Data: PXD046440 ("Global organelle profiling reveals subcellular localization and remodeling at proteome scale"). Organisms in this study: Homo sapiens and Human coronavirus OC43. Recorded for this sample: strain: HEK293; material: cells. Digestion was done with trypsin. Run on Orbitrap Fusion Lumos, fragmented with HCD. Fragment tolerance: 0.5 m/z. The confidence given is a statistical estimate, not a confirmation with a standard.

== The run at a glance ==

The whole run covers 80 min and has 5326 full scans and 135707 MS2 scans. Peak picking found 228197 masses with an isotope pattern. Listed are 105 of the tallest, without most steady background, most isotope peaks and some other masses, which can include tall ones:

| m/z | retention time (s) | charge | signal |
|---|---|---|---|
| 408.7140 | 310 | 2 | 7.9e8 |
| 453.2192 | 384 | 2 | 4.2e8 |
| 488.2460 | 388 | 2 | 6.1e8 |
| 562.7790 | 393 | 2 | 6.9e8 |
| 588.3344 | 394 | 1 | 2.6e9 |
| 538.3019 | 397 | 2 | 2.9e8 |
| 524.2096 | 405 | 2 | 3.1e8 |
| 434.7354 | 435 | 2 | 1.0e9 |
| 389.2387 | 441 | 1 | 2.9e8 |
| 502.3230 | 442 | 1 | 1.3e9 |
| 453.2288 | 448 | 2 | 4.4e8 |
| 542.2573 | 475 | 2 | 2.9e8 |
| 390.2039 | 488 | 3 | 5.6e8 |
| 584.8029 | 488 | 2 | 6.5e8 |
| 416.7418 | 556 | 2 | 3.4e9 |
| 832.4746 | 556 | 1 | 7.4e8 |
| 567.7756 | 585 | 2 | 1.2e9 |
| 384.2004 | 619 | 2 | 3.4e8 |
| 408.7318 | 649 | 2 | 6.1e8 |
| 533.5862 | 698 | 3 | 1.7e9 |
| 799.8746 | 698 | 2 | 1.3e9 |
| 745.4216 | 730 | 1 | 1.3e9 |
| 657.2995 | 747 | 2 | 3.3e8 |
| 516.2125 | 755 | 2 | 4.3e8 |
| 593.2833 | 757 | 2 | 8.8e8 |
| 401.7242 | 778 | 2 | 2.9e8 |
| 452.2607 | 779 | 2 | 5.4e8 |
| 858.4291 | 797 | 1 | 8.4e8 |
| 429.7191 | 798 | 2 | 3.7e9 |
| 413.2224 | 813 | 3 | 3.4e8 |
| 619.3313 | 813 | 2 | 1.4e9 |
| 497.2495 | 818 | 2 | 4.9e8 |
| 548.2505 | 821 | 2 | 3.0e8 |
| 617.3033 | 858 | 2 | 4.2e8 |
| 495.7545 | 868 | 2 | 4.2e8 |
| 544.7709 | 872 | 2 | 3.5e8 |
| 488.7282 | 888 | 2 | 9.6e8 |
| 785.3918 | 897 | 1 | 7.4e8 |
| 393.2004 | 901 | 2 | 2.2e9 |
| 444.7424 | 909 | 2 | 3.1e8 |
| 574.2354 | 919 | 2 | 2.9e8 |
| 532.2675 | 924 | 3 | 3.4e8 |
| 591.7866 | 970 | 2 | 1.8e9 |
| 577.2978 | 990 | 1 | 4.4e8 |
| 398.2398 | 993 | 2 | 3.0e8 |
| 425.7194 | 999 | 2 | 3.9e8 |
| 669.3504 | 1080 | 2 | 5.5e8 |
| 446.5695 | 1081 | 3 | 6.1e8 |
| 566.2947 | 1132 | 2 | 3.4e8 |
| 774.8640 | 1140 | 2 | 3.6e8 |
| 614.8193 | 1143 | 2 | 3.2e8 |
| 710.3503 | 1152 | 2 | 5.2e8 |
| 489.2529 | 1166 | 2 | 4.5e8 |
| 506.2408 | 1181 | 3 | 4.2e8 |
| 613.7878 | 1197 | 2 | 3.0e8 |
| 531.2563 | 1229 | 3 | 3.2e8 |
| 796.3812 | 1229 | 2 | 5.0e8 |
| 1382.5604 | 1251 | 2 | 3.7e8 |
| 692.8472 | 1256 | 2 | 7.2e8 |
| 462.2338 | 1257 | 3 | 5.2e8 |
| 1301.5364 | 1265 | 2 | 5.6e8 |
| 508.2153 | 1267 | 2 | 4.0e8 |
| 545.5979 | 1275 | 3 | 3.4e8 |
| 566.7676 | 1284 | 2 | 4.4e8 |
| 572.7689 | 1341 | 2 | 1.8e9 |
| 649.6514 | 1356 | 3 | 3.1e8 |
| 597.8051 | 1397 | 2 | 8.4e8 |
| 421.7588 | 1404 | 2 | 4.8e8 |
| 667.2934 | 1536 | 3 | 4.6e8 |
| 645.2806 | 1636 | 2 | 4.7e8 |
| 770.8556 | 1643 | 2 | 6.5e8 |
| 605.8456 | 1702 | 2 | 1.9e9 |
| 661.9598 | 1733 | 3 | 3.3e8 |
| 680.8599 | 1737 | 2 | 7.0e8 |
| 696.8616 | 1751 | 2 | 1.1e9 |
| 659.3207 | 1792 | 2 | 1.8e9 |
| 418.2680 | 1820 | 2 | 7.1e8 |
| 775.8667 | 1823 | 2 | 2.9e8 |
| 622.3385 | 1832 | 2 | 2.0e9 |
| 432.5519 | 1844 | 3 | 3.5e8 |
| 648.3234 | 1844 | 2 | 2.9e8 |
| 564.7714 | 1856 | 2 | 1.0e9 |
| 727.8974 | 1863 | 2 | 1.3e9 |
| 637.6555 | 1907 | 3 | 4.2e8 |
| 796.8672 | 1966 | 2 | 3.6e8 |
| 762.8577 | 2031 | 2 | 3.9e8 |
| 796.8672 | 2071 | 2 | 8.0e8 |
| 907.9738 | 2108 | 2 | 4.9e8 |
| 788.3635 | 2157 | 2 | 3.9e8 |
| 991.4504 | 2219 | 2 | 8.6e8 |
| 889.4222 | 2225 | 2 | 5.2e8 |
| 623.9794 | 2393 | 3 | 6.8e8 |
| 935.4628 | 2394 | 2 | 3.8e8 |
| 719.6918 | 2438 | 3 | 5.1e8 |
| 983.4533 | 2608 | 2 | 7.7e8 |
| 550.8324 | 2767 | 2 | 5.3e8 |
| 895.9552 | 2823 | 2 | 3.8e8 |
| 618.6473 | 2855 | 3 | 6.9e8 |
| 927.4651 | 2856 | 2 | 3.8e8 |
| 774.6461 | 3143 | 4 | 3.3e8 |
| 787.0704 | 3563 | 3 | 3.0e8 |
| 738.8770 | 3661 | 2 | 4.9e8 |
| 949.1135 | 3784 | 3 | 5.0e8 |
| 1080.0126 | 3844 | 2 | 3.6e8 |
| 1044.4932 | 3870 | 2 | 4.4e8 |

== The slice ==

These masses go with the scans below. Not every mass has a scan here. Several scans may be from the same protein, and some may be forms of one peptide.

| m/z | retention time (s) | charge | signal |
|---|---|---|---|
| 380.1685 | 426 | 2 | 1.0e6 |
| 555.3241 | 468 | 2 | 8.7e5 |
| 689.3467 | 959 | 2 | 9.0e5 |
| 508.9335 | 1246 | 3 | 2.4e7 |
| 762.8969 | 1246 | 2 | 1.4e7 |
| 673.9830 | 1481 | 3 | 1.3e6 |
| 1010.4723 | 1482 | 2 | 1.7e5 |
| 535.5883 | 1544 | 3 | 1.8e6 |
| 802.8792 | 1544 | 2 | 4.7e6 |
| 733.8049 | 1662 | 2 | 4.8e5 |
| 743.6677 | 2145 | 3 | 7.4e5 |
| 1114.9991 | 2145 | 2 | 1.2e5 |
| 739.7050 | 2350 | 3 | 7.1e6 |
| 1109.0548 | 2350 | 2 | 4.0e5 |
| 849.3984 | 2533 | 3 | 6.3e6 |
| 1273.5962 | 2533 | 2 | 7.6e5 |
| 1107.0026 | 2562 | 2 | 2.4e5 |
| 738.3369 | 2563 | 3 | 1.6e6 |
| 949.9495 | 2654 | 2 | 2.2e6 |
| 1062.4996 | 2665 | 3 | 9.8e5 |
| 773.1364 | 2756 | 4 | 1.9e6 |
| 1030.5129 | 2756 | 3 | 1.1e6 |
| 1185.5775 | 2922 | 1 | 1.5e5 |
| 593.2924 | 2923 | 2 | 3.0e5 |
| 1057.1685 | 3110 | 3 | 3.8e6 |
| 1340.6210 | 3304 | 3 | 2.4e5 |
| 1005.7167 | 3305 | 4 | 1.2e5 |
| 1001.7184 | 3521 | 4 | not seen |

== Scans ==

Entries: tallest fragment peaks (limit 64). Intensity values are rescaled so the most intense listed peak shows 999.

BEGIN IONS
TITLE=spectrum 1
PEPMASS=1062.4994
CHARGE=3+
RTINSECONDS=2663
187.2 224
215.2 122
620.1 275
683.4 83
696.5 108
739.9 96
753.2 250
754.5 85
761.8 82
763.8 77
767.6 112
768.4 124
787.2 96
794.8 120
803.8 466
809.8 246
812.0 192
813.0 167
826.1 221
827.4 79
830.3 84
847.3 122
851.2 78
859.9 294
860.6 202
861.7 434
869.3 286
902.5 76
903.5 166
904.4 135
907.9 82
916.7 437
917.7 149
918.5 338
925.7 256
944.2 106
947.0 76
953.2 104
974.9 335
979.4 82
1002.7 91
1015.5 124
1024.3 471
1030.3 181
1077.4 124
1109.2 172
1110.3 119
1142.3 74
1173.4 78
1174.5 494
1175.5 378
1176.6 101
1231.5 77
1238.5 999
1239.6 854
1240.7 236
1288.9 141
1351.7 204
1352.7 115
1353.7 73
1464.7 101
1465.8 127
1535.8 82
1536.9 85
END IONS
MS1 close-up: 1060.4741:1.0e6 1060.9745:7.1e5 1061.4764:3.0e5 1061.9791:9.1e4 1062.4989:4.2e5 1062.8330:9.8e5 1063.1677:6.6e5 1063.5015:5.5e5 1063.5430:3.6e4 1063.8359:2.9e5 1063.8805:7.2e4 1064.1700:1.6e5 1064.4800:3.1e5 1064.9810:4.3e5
Assignments: a2 at 187.2 | b2 at 215.2 | y12 2+ at 620.1 | y21 3+ at 739.9 | b21 3+ at 763.8 | y15 2+ at 768.4 | b22 3+ at 787.2 | b14 2+ at 826.1 | y7 at 827.4 | b24 3+ at 859.9 | b15 2+ at 861.7 | b16-H3PO4 2+ at 869.3 | b17-H3PO4 2+ at 925.7 | y18 2+ at 947.0 | b17 2+ at 974.9 | b19-H3PO4 2+ at 1002.7 | prec-H3PO4 3+ at 1030.3 | y21 2+ at 1109.2 | y22 2+ at 1173.4 | y12 at 1238.5 | y12 13C at 1239.6 | y13 at 1351.7 | y13 13C at 1352.7 | y14 at 1464.7 | y15 at 1535.8 | y15 13C at 1536.9
Likeliest peptide: TLTS[Phospho]QDDKPLNYGHALLPGEGAAM[Oxidation]AEYVK (uncertain, 60%); else TLT[Phospho]SQDDKPLNYGHALLPGEGAAM[Oxidation]AEYVK (outside chance, 25%); else other (outside chance, 15%)
The peaks do not settle the modification site.

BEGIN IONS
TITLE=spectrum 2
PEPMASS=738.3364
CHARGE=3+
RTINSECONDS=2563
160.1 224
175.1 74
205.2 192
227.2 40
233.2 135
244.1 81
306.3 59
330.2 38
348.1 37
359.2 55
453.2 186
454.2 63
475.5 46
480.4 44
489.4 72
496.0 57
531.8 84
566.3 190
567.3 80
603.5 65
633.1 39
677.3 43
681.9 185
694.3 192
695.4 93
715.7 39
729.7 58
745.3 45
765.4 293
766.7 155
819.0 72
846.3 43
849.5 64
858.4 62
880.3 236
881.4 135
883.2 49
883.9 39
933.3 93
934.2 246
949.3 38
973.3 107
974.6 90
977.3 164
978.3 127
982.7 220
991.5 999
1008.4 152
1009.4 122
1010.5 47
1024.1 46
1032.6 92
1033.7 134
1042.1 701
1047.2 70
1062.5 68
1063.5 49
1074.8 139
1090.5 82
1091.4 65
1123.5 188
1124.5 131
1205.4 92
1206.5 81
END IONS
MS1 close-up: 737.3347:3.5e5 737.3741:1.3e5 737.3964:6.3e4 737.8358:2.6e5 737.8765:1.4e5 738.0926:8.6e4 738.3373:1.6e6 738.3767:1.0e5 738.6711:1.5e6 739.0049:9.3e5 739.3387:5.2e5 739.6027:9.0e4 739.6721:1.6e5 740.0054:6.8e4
Assignments: y1 at 175.1 | a2 at 205.2 | y3 2+ at 227.2 | b2 at 233.2 | y2 at 306.3 | b3 at 348.1 | y3 at 453.2 | y3 13C at 454.2 | y4 at 566.3 | y4 13C at 567.3 | y5-NH3 at 677.3 | y5 at 694.3 | y5 13C at 695.4 | y6 at 765.4 | y7 at 880.3 | y7 13C at 881.4 | y14 2+ at 883.2 | y15 2+ at 933.3 | a8 at 949.3 | b8 at 977.3 | b8 13C at 978.3 | y8 at 1008.4 | y8 13C at 1009.4 | y17-H2O 2+ at 1032.6 | b9 at 1090.5 | b9 13C at 1091.4 | y9 at 1123.5 | y9 13C at 1124.5 | b10 at 1205.4 | b10 13C at 1206.5
Likeliest peptide: MTDTERDQIDQDAQIFMR (secure, 99%)

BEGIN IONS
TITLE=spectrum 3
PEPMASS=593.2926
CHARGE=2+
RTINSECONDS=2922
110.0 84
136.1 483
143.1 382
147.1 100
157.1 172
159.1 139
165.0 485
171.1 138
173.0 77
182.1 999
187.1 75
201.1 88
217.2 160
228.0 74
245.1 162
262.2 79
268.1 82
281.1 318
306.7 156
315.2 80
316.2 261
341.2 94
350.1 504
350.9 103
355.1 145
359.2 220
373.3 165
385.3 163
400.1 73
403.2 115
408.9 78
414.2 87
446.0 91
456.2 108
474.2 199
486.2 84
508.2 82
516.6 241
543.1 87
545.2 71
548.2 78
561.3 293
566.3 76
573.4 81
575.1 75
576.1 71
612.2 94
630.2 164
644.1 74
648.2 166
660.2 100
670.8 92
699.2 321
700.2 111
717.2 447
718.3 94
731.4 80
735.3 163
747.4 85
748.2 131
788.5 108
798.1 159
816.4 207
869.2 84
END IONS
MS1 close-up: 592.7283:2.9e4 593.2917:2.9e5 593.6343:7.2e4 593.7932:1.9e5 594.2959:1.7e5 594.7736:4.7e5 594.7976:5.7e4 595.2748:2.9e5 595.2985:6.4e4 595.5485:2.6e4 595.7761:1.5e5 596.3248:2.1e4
Assignments: imm Y at 136.1 | a2 at 143.1 | b2 at 171.1 | y1 at 182.1 | b3 at 268.1 | y2 at 281.1 | y3-H2O at 350.1 | b5 at 486.2 | a6 at 545.2 | b6 at 573.4 | b7 at 644.1 | b8 at 731.4
Likeliest peptide: GIPFASASSSVY (secure, 99%)

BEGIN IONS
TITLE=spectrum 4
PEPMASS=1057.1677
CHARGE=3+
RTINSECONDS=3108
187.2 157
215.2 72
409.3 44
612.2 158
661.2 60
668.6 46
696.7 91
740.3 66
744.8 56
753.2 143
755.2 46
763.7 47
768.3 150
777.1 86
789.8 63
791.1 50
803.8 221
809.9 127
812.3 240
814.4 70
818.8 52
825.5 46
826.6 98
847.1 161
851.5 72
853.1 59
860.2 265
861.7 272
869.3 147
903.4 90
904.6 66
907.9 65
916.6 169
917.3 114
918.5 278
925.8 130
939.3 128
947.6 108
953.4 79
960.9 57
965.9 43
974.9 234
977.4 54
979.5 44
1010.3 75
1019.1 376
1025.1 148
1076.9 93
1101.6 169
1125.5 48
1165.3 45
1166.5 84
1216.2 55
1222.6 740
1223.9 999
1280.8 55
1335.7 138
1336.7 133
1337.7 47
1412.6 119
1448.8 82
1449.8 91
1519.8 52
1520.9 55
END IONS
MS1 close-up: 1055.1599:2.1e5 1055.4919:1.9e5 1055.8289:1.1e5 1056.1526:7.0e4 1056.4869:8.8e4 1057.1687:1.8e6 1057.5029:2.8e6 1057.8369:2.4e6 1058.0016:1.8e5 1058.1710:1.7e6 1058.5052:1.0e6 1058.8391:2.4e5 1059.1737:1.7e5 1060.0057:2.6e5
Assignments: a2 at 187.2 | b2 at 215.2 | y3 at 409.3 | y6 at 740.3 | b14-H3PO4 2+ or y22 3+ at 777.1 | b15-H3PO4 2+ at 812.3 | b15 2+ at 861.7 | b16-H3PO4 2+ at 869.3 | b17-H3PO4 2+ at 925.8 | y18 2+ or y9 at 939.3 | b17 2+ at 974.9 | y11 at 1125.5 | y22 2+ at 1165.3 | b23-H3PO4 2+ at 1166.5 | y12 at 1222.6 | y13 at 1335.7 | y13 13C at 1336.7 | y14 at 1448.8 | y14 13C at 1449.8 | y15 at 1519.8 | y15 13C at 1520.9
Likeliest peptide: TLTS[Phospho]QDDKPLNYGHALLPGEGAAMAEYVK (uncertain, 55%); else TLT[Phospho]SQDDKPLNYGHALLPGEGAAMAEYVK (outside chance, 25%); else other (outside chance, 20%)
The peaks do not settle the modification site.

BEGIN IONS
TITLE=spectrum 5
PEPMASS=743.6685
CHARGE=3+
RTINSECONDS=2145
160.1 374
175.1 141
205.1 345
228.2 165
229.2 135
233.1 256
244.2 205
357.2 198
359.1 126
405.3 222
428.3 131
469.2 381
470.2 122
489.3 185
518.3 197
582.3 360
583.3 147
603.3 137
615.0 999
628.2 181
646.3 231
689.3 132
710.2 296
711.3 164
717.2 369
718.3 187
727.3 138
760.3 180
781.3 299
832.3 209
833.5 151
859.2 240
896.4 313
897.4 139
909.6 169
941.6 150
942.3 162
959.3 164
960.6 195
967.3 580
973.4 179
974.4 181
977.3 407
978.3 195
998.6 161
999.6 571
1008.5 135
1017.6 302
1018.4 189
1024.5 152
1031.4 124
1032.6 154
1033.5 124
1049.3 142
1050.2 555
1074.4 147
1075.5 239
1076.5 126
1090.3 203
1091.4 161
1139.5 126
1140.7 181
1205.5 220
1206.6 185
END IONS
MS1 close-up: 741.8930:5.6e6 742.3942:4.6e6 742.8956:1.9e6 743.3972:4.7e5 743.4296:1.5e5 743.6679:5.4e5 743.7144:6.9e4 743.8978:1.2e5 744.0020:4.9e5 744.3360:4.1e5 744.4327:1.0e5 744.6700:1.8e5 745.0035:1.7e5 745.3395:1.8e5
Against scan 2, the neutral mass is about 16.00 Da heavier. The peaks in common include scan 2's b2, b8, b10 and y1. Shifted by that mass: that scan's y3 to 469.2, y4 to 582.3, y5 to 710.2, y6 to 781.3, y7 to 896.4.
Assignments: y1 at 175.1 | a2 at 205.1 | b2 at 233.1 | y3 at 469.2 | y3 13C at 470.2 | b8 2+ at 489.3 | y4 at 582.3 | y4 13C at 583.3 | b10 2+ at 603.3 | y15 3+ at 628.2 | y5 at 710.2 | y5 13C at 711.3 | b6-NH3 at 717.2 | b6-NH3 13C at 718.3 | b13 2+ at 760.3 | y6 at 781.3 | y7 at 896.4 | y7 13C at 897.4 | y15 2+ at 941.6 | b8-H2O at 959.3 | b8 at 977.3 | b8 13C at 978.3 | y8 at 1024.5 | y17 2+ at 1049.3 | y9 at 1139.5 | b10 at 1205.5 | b10 13C at 1206.6
Likeliest peptide: MTDTERDQIDQDAQIFM[Oxidation]R (secure, 99%)

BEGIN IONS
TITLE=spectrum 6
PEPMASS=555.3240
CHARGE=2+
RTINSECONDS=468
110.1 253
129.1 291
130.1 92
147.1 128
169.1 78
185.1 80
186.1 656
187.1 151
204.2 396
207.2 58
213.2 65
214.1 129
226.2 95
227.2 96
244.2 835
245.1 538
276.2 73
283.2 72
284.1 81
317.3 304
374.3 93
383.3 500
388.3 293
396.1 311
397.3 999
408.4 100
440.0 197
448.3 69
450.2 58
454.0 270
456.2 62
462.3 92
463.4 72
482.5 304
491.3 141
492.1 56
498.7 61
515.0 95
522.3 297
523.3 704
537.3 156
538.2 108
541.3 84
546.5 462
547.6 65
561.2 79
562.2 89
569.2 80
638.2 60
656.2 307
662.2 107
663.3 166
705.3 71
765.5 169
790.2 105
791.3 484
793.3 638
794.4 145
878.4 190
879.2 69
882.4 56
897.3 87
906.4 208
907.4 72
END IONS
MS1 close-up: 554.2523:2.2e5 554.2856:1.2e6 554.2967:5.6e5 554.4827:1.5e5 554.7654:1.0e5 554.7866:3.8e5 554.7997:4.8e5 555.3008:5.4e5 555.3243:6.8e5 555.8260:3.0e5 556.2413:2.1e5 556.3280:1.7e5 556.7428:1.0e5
Assignments: imm H at 110.1 | y1-H2O at 129.1 | y1 at 147.1 | y2-H2O at 186.1 | y2 at 204.2 | y3 at 317.3 | b7 2+ at 397.3 | y4 or b8 2+ at 454.0 | b4 at 456.2 | b9 2+ at 482.5 | y5 at 541.3 | prec-H2O 2+ at 546.5 | b5 at 569.2 | b6-H2O at 638.2 | b6 at 656.2 | b7 at 793.3 | b7 13C at 794.4 | y8 at 882.4 | b8 at 906.4 | b8 13C at 907.4
Likeliest peptide: AREVISHIGK (secure, 99%)

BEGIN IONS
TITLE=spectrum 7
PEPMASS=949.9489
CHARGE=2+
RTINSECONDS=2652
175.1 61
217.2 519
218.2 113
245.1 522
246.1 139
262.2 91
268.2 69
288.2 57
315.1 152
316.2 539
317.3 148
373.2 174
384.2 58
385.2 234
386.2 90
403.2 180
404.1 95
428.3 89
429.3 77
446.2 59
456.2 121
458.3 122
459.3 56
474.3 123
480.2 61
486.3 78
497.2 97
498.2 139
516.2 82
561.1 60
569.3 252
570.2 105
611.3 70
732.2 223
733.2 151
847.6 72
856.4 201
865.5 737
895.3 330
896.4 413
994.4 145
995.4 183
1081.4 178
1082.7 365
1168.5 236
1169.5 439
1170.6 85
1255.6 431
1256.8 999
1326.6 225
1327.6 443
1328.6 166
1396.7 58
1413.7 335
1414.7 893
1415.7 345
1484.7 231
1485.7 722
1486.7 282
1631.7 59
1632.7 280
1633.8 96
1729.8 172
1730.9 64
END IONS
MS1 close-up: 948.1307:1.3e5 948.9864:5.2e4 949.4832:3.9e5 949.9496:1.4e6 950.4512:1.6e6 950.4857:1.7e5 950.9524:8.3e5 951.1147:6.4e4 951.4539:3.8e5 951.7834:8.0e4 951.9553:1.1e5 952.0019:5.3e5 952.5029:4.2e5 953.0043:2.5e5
Relative to scan 3, this peptide measures about 713.31 Da heavier. Recurring here: scan 3's b3 and b5. Moved by the same mass: that scan's y1 to 895.3 (y7 here), y2 to 994.4 (y8 here).
Assignments: y1 at 175.1 | y2-NH3 at 245.1 | y2 at 262.2 | b3 at 268.2 | a5 at 458.3 | b5 at 486.3 | y5 at 569.3 | y5 13C at 570.2 | y6 at 732.2 | y7 at 895.3 | y8 at 994.4 | y9 at 1081.4 | y10 at 1168.5 | y11 at 1255.6 | y12 at 1326.6 | y13-NH3 at 1396.7 | y13 at 1413.7 | y14 at 1484.7 | y15 at 1631.7
Likeliest peptide: GIPFASASSSVYYGSYSR (secure, 99%)

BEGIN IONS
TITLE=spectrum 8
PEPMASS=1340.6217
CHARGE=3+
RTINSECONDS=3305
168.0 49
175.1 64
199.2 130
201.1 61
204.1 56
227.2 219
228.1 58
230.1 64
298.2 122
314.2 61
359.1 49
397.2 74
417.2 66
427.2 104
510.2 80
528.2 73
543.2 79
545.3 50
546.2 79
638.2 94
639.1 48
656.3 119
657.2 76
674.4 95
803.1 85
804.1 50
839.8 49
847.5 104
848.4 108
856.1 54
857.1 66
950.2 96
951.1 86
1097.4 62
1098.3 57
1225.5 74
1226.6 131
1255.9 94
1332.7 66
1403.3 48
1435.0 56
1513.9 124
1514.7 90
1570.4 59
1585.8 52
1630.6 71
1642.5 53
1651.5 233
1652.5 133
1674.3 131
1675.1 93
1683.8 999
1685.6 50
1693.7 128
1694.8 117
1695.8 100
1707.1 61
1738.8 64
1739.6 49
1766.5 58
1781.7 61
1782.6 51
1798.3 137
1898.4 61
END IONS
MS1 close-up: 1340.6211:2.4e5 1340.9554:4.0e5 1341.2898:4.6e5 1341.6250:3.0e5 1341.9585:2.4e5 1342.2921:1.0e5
Assignments: y1 at 175.1 | a2 at 199.2 | b2 at 227.2 | b3 at 298.2 | y3 at 417.2 | b4 at 427.2 | b5-H2O at 510.2 | y4 at 546.2 | b6-H2O at 638.2 | b6-H2O 13C at 639.1 | b6 or y5-H2O at 656.3 | y5 at 674.4 | y6 at 803.1 | y6 13C at 804.1 | y13 2+ at 847.5 | y7 at 950.2 | y8 at 1097.4 | y9 at 1225.5 | y20 2+ at 1226.6 | y13 at 1693.7 | y13 13C at 1694.8
Likeliest peptide: ILAETQPELGTWGDGKGEDELSPEEIQM[Oxidation]FEQENQR (probable, 90%)

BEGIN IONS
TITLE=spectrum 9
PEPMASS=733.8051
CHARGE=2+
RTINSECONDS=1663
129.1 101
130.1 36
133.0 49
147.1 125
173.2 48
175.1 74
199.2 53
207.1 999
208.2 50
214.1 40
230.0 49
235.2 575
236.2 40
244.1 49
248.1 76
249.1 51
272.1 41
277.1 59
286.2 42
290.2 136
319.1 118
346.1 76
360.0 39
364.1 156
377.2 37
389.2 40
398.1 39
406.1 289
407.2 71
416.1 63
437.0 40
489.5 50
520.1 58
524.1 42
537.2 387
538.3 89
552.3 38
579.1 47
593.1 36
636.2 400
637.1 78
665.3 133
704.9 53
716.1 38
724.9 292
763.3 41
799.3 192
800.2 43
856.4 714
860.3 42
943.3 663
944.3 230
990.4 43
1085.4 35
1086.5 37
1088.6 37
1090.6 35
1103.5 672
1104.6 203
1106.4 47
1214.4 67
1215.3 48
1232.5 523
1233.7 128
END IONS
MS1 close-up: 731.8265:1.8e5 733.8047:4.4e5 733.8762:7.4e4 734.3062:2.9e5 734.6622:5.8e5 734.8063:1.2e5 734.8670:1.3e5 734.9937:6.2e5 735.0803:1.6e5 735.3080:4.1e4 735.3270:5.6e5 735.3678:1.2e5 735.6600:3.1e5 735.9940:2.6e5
Assignments: y1 at 175.1 | a2 at 207.1 | b2 at 235.2 | y2-H2O at 244.1 | y3 at 319.1 | b3-H2O at 346.1 | b3 at 364.1 | y4-NH3 at 389.2 | y4 at 406.1 | y4 13C at 407.2 | y5-NH3 at 520.1 | b4 at 524.1 | y5 at 537.2 | y5 13C at 538.3 | y10 2+ at 552.3 | b5-H2O at 593.1 | y6 at 636.2 | y6 13C at 637.1 | prec-H2O 2+ at 724.9 | y7 at 799.3 | y7 13C at 800.2 | y8 at 856.4 | y9 at 943.3 | y9 13C at 944.3 | y10-H2O at 1085.4 | y10-NH3 at 1086.5 | y10 at 1103.5 | y10 13C at 1104.6 | y11-H2O at 1214.4 | y11-H2O 13C at 1215.3 | y11 at 1232.5 | y11 13C at 1233.7
Likeliest peptide: SFEC[Carbamidomethyl]SGYVMSGSR (secure, 99%)

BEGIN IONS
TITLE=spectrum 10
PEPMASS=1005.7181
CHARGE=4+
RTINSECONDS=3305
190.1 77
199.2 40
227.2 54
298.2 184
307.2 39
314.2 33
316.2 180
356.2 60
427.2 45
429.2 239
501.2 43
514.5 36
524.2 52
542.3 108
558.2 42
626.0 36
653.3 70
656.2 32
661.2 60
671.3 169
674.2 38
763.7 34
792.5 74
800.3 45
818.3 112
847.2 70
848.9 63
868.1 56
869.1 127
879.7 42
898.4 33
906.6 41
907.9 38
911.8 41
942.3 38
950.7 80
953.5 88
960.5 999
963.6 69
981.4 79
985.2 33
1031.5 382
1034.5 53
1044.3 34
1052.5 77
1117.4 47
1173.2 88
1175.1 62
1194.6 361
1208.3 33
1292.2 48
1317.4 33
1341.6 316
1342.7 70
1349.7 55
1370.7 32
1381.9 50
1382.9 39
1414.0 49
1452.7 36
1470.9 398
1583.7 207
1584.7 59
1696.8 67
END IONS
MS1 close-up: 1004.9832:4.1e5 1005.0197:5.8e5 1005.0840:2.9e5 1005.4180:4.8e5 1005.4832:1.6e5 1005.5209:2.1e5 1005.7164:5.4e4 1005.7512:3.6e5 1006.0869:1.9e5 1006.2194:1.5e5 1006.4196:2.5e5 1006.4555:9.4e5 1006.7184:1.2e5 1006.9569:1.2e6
Same neutral mass as scan 8, in a different charge state and at about the same time. The peaks in common include that scan's b2, b3, b4 and y5.
Assignments: a2 at 199.2 | b2 at 227.2 | b3 at 298.2 | b4 at 427.2 | y5 at 674.2 | y20 3+ at 818.3 | b16 2+ at 848.9 | b10-H2O at 1034.5 | b10 at 1052.5 | b25 2+ or y23 2+ at 1341.6 | b16 at 1696.8
Likeliest peptide: ILAETQPELGTWGDGKGEDELSPEEIQM[Oxidation]FEQENQR (probable, 90%)

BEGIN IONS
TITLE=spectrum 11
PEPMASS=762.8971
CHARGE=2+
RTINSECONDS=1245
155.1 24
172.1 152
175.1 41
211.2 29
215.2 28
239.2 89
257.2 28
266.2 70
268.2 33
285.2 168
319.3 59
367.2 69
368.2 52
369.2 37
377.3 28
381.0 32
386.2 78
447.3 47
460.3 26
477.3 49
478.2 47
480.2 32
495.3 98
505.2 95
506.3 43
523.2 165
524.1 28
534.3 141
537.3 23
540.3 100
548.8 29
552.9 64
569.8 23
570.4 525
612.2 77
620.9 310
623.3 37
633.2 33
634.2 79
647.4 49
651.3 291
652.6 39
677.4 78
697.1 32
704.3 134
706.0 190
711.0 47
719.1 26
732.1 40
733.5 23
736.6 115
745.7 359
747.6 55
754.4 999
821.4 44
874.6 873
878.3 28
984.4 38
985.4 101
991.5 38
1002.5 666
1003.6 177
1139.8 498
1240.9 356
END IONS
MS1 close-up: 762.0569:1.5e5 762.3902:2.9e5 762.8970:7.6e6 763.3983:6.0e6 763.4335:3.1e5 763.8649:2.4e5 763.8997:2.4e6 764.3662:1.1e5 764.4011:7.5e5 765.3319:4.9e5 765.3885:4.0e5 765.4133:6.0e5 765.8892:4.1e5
Assignments: b2-NH3 at 155.1 | b2 at 172.1 | y1 at 175.1 | a3 at 257.2 | b3-NH3 at 268.2 | b3 at 285.2 | y3 at 319.3 | b4 at 386.2 | y4 at 447.3 | a5 at 495.3 | b5-H2O at 505.2 | b5 at 523.2 | b5 13C at 524.1 | y5 at 534.3 | b11 2+ at 540.3 | y11 2+ at 570.4 | y12 2+ at 620.9 | a6 at 623.3 | b6-H2O at 633.2 | b6-NH3 at 634.2 | y6 at 647.4 | b6 at 651.3 | y13 2+ at 677.4 | y7 at 704.3 | y14 2+ at 706.0 | prec-H2O 2+ at 754.4 | b8 at 821.4 | y9 at 874.6 | b9 at 878.3 | y10-NH3 at 985.4 | b10 at 991.5 | y10 at 1002.5 | y10 13C at 1003.6 | y11 at 1139.8 | y12 at 1240.9
Likeliest peptide: NGLTHQLGGLSQGSR (secure, 99%)

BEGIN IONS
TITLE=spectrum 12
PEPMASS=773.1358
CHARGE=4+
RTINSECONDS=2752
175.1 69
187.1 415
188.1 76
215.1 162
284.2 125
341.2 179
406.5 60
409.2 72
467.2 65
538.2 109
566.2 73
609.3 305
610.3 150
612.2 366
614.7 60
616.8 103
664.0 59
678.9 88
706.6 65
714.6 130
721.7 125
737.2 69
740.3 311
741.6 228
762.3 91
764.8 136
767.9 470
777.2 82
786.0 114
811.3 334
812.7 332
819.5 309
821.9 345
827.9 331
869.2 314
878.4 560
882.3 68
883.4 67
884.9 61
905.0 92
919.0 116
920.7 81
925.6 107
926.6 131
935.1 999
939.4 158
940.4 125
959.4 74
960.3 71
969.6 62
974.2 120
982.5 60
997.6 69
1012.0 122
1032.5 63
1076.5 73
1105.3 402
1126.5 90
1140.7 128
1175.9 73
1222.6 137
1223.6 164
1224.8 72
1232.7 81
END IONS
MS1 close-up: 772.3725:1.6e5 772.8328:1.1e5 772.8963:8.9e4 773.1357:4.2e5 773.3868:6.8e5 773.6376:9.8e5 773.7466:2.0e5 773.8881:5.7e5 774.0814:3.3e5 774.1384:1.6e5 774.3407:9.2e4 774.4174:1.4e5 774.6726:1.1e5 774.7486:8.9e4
Assignments: a2 at 187.1 | b2 at 215.1 | y3 at 409.2 | y4 at 538.2 | y5 at 609.3 | y5 13C at 610.3 | y6 at 740.3 | b14 2+ at 786.0 | y7 at 811.3 | b15 2+ at 821.9 | b24 3+ at 827.9 | b16 2+ at 878.4 | y8 at 882.3 | b17-H2O 2+ or y26 3+ at 925.6 | y9 at 939.4 | y27 3+ at 959.4 | b18-H2O 2+ at 974.2 | b20 2+ at 1076.5 | y12 at 1222.6
Likeliest peptide: TLTSQDDKPLNYGHALLPGEGAAMAEYVK (secure, 99%)

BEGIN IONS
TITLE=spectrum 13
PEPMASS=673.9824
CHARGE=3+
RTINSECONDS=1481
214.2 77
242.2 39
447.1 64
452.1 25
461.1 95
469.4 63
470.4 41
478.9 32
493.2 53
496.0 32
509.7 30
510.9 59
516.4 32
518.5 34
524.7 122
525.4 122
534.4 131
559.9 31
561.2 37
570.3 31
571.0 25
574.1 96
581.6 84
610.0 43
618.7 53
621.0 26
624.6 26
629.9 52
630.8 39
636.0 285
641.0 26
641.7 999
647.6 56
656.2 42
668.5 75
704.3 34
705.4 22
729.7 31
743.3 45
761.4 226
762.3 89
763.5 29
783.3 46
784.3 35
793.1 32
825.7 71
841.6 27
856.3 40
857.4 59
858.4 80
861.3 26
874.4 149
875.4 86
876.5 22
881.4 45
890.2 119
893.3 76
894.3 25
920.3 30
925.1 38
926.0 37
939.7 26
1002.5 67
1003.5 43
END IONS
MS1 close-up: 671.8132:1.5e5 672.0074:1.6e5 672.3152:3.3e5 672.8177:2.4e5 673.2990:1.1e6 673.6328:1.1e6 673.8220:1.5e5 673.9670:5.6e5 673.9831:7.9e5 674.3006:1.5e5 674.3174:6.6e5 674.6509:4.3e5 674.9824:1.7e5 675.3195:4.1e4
Relative to scan 11, this peptide measures about 495.15 Da heavier. Shared peaks include that scan's y4, y5, y7, y10 and y11 2+. Shifted by that mass: scan 11's b4 to 881.4 (b8 here).
Assignments: y4 at 447.1 | b9-H3PO4 2+ at 461.1 | b9 2+ at 509.7 | b10-H3PO4 2+ at 524.7 | y5 at 534.4 | y11 2+ at 570.3 | b10 2+ at 574.1 | b11-H3PO4 2+ at 581.6 | prec-H3PO4 3+ at 641.7 | y7 at 704.3 | y8 at 761.4 | y8 13C at 762.3 | b8-H3PO4 at 783.3 | y9 or b18-H3PO4 2+ at 874.4 | b8 at 881.4 | b9-H3PO4 at 920.3 | y10 at 1002.5 | y10 13C at 1003.5
Likeliest peptide: S[Phospho]GDRNGLTHQLGGLSQGSR (probable, 90%)

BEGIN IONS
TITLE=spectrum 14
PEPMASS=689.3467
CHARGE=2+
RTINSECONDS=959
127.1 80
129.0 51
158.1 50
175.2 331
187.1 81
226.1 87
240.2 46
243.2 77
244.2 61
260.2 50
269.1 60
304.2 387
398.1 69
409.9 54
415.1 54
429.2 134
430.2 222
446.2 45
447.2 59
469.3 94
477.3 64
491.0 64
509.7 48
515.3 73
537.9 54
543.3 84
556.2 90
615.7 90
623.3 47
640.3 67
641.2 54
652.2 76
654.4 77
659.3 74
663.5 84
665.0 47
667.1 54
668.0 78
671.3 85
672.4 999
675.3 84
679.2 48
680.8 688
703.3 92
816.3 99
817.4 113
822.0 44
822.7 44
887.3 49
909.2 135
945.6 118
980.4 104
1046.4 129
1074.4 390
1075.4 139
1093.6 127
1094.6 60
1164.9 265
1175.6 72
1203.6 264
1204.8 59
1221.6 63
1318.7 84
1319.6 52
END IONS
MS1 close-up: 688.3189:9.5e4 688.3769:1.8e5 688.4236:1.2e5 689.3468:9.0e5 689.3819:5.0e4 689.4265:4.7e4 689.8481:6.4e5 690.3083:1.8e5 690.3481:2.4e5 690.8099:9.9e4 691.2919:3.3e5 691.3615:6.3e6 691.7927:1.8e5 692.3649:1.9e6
Assignments: y1-NH3 at 158.1 | y1 at 175.2 | y2 at 304.2 | b3 at 398.1 | y3-H2O at 415.1 | b4 at 469.3 | y4-H2O at 543.3 | b5 at 556.2 | y5 at 675.3 | b6 at 703.3 | b7 at 817.4 | y7 at 909.2 | b8 at 945.6 | y8 at 980.4 | b9 at 1074.4 | b9 13C at 1075.4 | y9 at 1093.6 | y9 13C at 1094.6 | y10 at 1164.9 | a10 at 1175.6 | b10 at 1203.6 | b10 13C at 1204.8
Likeliest peptide: [Carbamidomethyl]-RALASFNQEER (uncertain, 55%); else other (uncertain, 45%)

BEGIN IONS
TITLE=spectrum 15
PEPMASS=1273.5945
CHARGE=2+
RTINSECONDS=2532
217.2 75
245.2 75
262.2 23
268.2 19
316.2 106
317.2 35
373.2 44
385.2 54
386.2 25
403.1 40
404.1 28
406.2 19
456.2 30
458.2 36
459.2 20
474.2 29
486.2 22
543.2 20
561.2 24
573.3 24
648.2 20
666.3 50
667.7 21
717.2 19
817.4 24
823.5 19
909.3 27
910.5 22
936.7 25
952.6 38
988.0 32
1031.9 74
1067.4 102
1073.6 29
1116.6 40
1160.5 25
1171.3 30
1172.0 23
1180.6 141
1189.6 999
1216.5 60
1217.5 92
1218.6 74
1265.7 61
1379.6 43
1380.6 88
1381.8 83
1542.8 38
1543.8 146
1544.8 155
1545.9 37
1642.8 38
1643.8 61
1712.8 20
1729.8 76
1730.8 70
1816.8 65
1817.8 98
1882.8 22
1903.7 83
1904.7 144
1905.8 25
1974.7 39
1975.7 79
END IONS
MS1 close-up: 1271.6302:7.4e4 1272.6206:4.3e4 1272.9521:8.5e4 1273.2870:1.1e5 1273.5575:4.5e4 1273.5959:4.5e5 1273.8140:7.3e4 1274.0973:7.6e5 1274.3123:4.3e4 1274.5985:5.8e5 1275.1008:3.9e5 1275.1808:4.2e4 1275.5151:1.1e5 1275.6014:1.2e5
Relative to scan 7, the neutral mass is about 647.29 Da heavier. Recurring here: that scan's b3 and b5. Shifted by that mass: scan 7's y2 to 909.3 (y8 here), y5 to 1216.5 (y11 here), y6 to 1379.6 (y12 here), y7 to 1542.8 (y13 here).
Assignments: y2-NH3 at 245.2 | y2 at 262.2 | b3 at 268.2 | y4 at 406.2 | a5 at 458.2 | b5 at 486.2 | b6 at 573.3 | y6 at 666.3 | y8 at 909.3 | y11 at 1216.5 | y12 at 1379.6 | y13 at 1542.8
Likeliest peptide: GIPFASASSSVYYGSYSRPYGSDK (probable, 90%)

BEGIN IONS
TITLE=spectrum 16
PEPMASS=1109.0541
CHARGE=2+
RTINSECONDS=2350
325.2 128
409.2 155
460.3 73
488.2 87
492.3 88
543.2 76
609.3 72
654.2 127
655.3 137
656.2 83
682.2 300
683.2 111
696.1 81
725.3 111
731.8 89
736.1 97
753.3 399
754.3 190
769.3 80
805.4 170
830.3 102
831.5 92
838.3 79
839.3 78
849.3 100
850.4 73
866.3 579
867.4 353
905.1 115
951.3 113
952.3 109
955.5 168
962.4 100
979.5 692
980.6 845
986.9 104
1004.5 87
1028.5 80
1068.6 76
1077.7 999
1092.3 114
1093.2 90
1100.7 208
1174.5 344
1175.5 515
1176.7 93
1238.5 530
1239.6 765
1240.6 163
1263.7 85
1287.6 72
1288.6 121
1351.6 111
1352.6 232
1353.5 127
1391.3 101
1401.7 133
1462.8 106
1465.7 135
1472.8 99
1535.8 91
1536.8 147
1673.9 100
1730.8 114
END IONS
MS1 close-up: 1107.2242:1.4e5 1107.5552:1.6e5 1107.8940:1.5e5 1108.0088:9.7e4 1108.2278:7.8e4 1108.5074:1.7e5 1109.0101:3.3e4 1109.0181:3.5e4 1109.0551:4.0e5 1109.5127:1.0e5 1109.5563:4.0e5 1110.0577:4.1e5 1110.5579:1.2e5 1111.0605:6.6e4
Assignments: b3 at 325.2 | y3 at 409.2 | a4 at 460.3 | b4 at 488.2 | y10 2+ at 543.2 | y5 at 609.3 | a6 at 654.2 | b6 at 682.2 | b6 13C at 683.2 | a7 at 725.3 | b7 at 753.3 | b7 13C at 754.3 | a8 at 838.3 | b8-NH3 at 849.3 | b8 at 866.3 | b8 13C at 867.4 | y9 at 955.5 | b9-NH3 at 962.4 | b9 at 979.5 | y12 at 1238.5 | y13 at 1351.6 | y15 at 1535.8
Likeliest peptide: PLNYGHALLPGEGAAM[Oxidation]AEYVK (secure, 98%)

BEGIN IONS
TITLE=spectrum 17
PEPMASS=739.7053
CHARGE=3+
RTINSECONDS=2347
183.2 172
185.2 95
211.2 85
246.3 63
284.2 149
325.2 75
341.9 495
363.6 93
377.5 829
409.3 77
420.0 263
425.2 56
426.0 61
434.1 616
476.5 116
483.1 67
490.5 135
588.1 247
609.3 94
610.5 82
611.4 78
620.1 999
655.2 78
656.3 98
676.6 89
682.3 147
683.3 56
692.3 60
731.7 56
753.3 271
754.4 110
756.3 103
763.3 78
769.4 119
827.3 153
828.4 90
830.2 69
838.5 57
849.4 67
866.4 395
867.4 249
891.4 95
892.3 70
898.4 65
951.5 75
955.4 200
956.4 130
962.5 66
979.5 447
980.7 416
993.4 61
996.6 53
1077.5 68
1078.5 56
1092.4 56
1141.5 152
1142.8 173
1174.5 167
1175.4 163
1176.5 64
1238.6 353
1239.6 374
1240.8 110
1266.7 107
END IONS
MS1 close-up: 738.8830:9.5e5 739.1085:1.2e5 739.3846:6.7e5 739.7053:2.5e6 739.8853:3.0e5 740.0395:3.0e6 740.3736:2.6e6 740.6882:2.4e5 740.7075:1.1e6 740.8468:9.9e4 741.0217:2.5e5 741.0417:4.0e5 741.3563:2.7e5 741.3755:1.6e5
The same neutral mass as scan 16, at another charge and at about the same time. The peaks in common include scan 16's b6, b7, b8, b9, y3, y5, y9 and y12.
Assignments: b2 at 211.2 | y2 at 246.3 | b3 at 325.2 | b6 2+ at 341.9 | b7 2+ at 377.5 | y3 at 409.3 | b8 2+ at 434.1 | b9 2+ at 490.5 | y5 at 609.3 | y12 2+ at 620.1 | y13 2+ at 676.6 | b6 at 682.3 | b6 13C at 683.3 | b7 at 753.3 | b7 13C at 754.4 | y6 at 756.3 | y7 at 827.3 | y7 13C at 828.4 | a8 at 838.5 | b8-NH3 at 849.4 | b8 at 866.4 | b8 13C at 867.4 | y8 at 898.4 | a9 at 951.5 | y9 at 955.4 | y9 13C at 956.4 | b9-NH3 at 962.5 | b9 at 979.5 | y11 at 1141.5 | y12 at 1238.6
Likeliest peptide: PLNYGHALLPGEGAAM[Oxidation]AEYVK (secure, 99%)

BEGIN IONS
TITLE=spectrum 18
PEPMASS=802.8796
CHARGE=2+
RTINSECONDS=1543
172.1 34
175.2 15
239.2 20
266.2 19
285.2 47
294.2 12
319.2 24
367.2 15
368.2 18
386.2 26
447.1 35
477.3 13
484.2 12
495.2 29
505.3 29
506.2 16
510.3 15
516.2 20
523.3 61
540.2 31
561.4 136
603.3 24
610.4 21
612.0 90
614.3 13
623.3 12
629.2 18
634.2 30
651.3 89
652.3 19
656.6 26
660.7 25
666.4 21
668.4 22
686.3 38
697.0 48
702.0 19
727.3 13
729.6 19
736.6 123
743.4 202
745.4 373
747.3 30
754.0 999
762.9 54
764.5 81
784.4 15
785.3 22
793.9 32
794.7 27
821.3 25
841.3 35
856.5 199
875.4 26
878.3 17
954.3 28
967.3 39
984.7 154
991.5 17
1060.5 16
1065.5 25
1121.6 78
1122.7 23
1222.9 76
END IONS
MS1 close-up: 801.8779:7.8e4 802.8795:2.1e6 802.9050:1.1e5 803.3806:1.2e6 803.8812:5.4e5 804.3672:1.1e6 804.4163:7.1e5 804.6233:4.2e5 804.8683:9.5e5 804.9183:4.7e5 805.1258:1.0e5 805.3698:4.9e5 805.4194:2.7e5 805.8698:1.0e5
Relative to scan 11, this peptide measures about 79.96 Da heavier. The peaks in common include scan 11's b2, b3, b4, b5, b6, b10, y3 and y4. Moved by the same mass, divided by the ion's charge: scan 11's y6 to 727.3, y9 to 954.3, y11 2+ to 610.4.
Assignments: b2 at 172.1 | b3 at 285.2 | y3 at 319.2 | b4-H2O at 368.2 | b4 at 386.2 | y4 at 447.1 | a5 at 495.2 | b5-H2O at 505.3 | y5-H3PO4 at 516.2 | b5 at 523.3 | y11-H3PO4 2+ at 561.4 | y11 2+ at 610.4 | y12-H3PO4 2+ at 612.0 | b6-NH3 at 634.2 | b6 at 651.3 | b6 13C at 652.3 | y13-H3PO4 2+ at 668.4 | y7-H3PO4 at 686.3 | y14-H3PO4 2+ at 697.0 | y6 at 727.3 | y8-H3PO4 at 743.4 | y14 2+ at 745.4 | b7-NH3 at 747.3 | prec-H3PO4 2+ at 754.0 | b7 at 764.5 | prec-H2O 2+ at 793.9 | y8 at 841.3 | y9-H3PO4 at 856.5 | y9 at 954.3 | y10-H3PO4 at 984.7 | b10 at 991.5 | b11-H3PO4 at 1060.5 | y10-NH3 at 1065.5 | y11-H3PO4 at 1121.6 | y11-H3PO4 13C at 1122.7
Likeliest peptide: NGLTHQLGGLS[Phospho]QGSR (probable, 95%)

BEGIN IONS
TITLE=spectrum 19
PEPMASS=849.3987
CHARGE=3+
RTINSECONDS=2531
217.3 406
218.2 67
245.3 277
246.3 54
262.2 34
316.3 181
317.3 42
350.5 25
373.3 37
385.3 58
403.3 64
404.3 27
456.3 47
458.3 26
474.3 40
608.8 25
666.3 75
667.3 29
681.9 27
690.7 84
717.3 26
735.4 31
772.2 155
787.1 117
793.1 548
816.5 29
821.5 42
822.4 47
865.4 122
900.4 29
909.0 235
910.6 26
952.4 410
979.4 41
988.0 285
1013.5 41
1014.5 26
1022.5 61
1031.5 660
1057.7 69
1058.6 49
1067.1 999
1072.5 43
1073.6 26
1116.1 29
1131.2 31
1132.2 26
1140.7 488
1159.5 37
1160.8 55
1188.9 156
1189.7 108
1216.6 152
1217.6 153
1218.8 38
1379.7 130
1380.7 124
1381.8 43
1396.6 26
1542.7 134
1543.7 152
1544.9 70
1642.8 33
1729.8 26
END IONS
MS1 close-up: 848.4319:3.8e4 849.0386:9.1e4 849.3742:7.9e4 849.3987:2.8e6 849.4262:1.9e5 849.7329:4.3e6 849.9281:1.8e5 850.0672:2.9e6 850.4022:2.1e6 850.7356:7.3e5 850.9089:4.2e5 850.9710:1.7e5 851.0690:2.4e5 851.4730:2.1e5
The same neutral mass as scan 15, in a different charge state and at about the same time. The peaks in common include scan 15's y2, y6, y11, y12 and y13.
Assignments: y2 at 262.2 | a5 at 458.3 | y11 2+ at 608.8 | y6 at 666.3 | y6 13C at 667.3 | y12 2+ at 690.7 | y13 2+ at 772.2 | y22-H2O 3+ or y22-NH3 3+ at 787.1 | y22 3+ at 793.1 | y14 2+ at 821.5 | y7 at 822.4 | y15 2+ at 865.4 | y9 at 1072.5 | y9 13C at 1073.6 | y21-H2O 2+ at 1131.2 | y10 at 1159.5 | y22 2+ at 1188.9 | y11 at 1216.6 | y12 at 1379.7 | y12 13C at 1380.7 | y13 at 1542.7 | y13 13C at 1543.7
Likeliest peptide: GIPFASASSSVYYGSYSRPYGSDK (secure, 99%)

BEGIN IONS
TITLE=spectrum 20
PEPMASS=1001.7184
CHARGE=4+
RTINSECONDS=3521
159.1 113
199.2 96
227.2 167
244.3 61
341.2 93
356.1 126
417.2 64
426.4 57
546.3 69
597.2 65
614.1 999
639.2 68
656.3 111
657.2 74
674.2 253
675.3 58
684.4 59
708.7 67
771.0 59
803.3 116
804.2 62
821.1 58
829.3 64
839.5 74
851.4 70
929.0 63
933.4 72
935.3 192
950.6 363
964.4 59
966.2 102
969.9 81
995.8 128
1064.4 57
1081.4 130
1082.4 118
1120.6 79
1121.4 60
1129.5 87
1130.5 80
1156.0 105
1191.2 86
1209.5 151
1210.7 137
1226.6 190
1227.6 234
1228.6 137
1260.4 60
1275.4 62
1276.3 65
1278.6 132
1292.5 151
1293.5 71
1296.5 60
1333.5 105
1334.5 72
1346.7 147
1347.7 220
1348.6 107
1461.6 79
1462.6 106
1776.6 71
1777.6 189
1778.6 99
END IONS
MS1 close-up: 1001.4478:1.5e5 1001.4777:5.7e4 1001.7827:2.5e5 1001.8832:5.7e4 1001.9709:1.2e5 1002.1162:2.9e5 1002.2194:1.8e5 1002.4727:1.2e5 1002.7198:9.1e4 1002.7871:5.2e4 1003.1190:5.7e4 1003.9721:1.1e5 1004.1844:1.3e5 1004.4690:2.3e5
Relative to scan 8, the neutral mass is about 16.00 Da lighter. The peaks in common include that scan's b2, y3, y4, y5, y6 and y7. Moved by the same mass, divided by the ion's charge: that scan's y8 to 1081.4, y9 to 1209.5, y13 2+ to 839.5.
Assignments: imm W at 159.1 | a2 at 199.2 | b2 at 227.2 | y3 at 417.2 | y4 at 546.3 | b6-NH3 at 639.2 | b6 or y5-H2O at 656.3 | y5 at 674.2 | y5 13C at 675.3 | y6 at 803.3 | y6 13C at 804.2 | y13 2+ at 839.5 | y7 at 950.6 | y8 at 1081.4 | b21 2+ at 1120.6 | y9 at 1209.5 | y9 13C at 1210.7 | b27 2+ at 1462.6
Likeliest peptide: ILAETQPELGTWGDGKGEDELSPEEIQMFEQENQR (probable, 90%)

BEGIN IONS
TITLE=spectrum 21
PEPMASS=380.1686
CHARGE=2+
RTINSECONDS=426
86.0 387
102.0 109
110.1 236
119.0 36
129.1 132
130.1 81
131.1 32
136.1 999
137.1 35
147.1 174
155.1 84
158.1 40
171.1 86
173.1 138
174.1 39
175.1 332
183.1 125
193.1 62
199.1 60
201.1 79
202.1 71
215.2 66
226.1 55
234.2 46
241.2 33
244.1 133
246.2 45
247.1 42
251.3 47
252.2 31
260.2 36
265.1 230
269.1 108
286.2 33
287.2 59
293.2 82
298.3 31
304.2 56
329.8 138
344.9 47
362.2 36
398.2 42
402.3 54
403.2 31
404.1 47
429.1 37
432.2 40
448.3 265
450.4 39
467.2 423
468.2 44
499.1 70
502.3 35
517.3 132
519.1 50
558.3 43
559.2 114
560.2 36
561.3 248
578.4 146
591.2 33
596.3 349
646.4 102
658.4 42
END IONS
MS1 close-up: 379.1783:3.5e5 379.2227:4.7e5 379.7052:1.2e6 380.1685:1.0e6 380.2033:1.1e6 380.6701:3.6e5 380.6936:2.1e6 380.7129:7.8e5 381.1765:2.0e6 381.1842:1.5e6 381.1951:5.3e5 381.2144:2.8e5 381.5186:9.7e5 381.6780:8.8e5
Assignments: no assignments
Likeliest peptide: unidentified

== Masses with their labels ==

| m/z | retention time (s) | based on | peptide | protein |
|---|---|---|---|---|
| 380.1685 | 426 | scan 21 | unassigned | - |
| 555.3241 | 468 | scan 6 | AREVISHIGK | STX18 |
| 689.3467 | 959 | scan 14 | [Carbamidomethyl]-RALASFNQEER (uncertain) | NKAP (or a close relative), if the peptide is right |
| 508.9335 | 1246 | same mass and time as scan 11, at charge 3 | NGLTHQLGGLSQGSR | NKAP |
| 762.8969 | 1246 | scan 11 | NGLTHQLGGLSQGSR | NKAP |
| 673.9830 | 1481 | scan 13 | S[Phospho]GDRNGLTHQLGGLSQGSR | NKAP |
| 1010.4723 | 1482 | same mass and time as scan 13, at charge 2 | S[Phospho]GDRNGLTHQLGGLSQGSR | NKAP |
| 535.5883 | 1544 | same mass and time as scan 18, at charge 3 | NGLTHQLGGLS[Phospho]QGSR | NKAP |
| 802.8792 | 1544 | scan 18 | NGLTHQLGGLS[Phospho]QGSR | NKAP |
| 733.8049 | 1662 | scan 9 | SFEC[Carbamidomethyl]SGYVMSGSR | NKAP (or a close relative) |
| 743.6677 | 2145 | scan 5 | MTDTERDQIDQDAQIFM[Oxidation]R | STX18 |
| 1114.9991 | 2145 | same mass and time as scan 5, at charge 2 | MTDTERDQIDQDAQIFM[Oxidation]R | STX18 |
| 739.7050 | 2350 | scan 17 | PLNYGHALLPGEGAAM[Oxidation]AEYVK | NKAP |
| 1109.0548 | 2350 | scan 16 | PLNYGHALLPGEGAAM[Oxidation]AEYVK | NKAP |
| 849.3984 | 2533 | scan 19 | GIPFASASSSVYYGSYSRPYGSDK | NKAP |
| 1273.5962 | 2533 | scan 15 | GIPFASASSSVYYGSYSRPYGSDK | NKAP |
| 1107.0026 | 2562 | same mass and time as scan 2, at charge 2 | MTDTERDQIDQDAQIFMR | STX18 |
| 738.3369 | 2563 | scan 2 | MTDTERDQIDQDAQIFMR | STX18 |
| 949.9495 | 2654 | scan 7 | GIPFASASSSVYYGSYSR | NKAP |
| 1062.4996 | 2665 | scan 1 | TLTS[Phospho]QDDKPLNYGHALLPGEGAAM[Oxidation]AEYVK (site uncertain) | NKAP |
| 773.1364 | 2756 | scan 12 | TLTSQDDKPLNYGHALLPGEGAAMAEYVK | NKAP |
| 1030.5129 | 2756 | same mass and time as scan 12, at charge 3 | TLTSQDDKPLNYGHALLPGEGAAMAEYVK | NKAP |
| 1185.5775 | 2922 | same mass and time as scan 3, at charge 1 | GIPFASASSSVY | NKAP |
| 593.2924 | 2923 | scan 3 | GIPFASASSSVY | NKAP |
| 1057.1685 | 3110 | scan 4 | TLTS[Phospho]QDDKPLNYGHALLPGEGAAMAEYVK (uncertain) | NKAP, if the peptide is right |
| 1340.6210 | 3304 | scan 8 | ILAETQPELGTWGDGKGEDELSPEEIQM[Oxidation]FEQENQR | STX18 |
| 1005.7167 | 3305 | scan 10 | ILAETQPELGTWGDGKGEDELSPEEIQM[Oxidation]FEQENQR | STX18 |
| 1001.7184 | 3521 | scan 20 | ILAETQPELGTWGDGKGEDELSPEEIQMFEQENQR | STX18 |

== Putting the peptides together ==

- Scans 1, 3, 7, 9, 11, 12, 13, 15, 16, 17, 18 and 19: 8 peptides of NF-kappa-B-activating protein (NKAP, Q8N5F7). These scans cover residues 50-68, 89-112, 298-326 and 346-358 of its 415 residues. 1 of the peptides could also come from a close relative. Scans 4 and 14 may belong here too.
- Scans 2, 5, 6, 8, 10 and 20: 3 peptides of Syntaxin-18 (STX18, Q9P2W9). These scans cover residues 53-62, 88-105 and 207-241 of its 335 residues.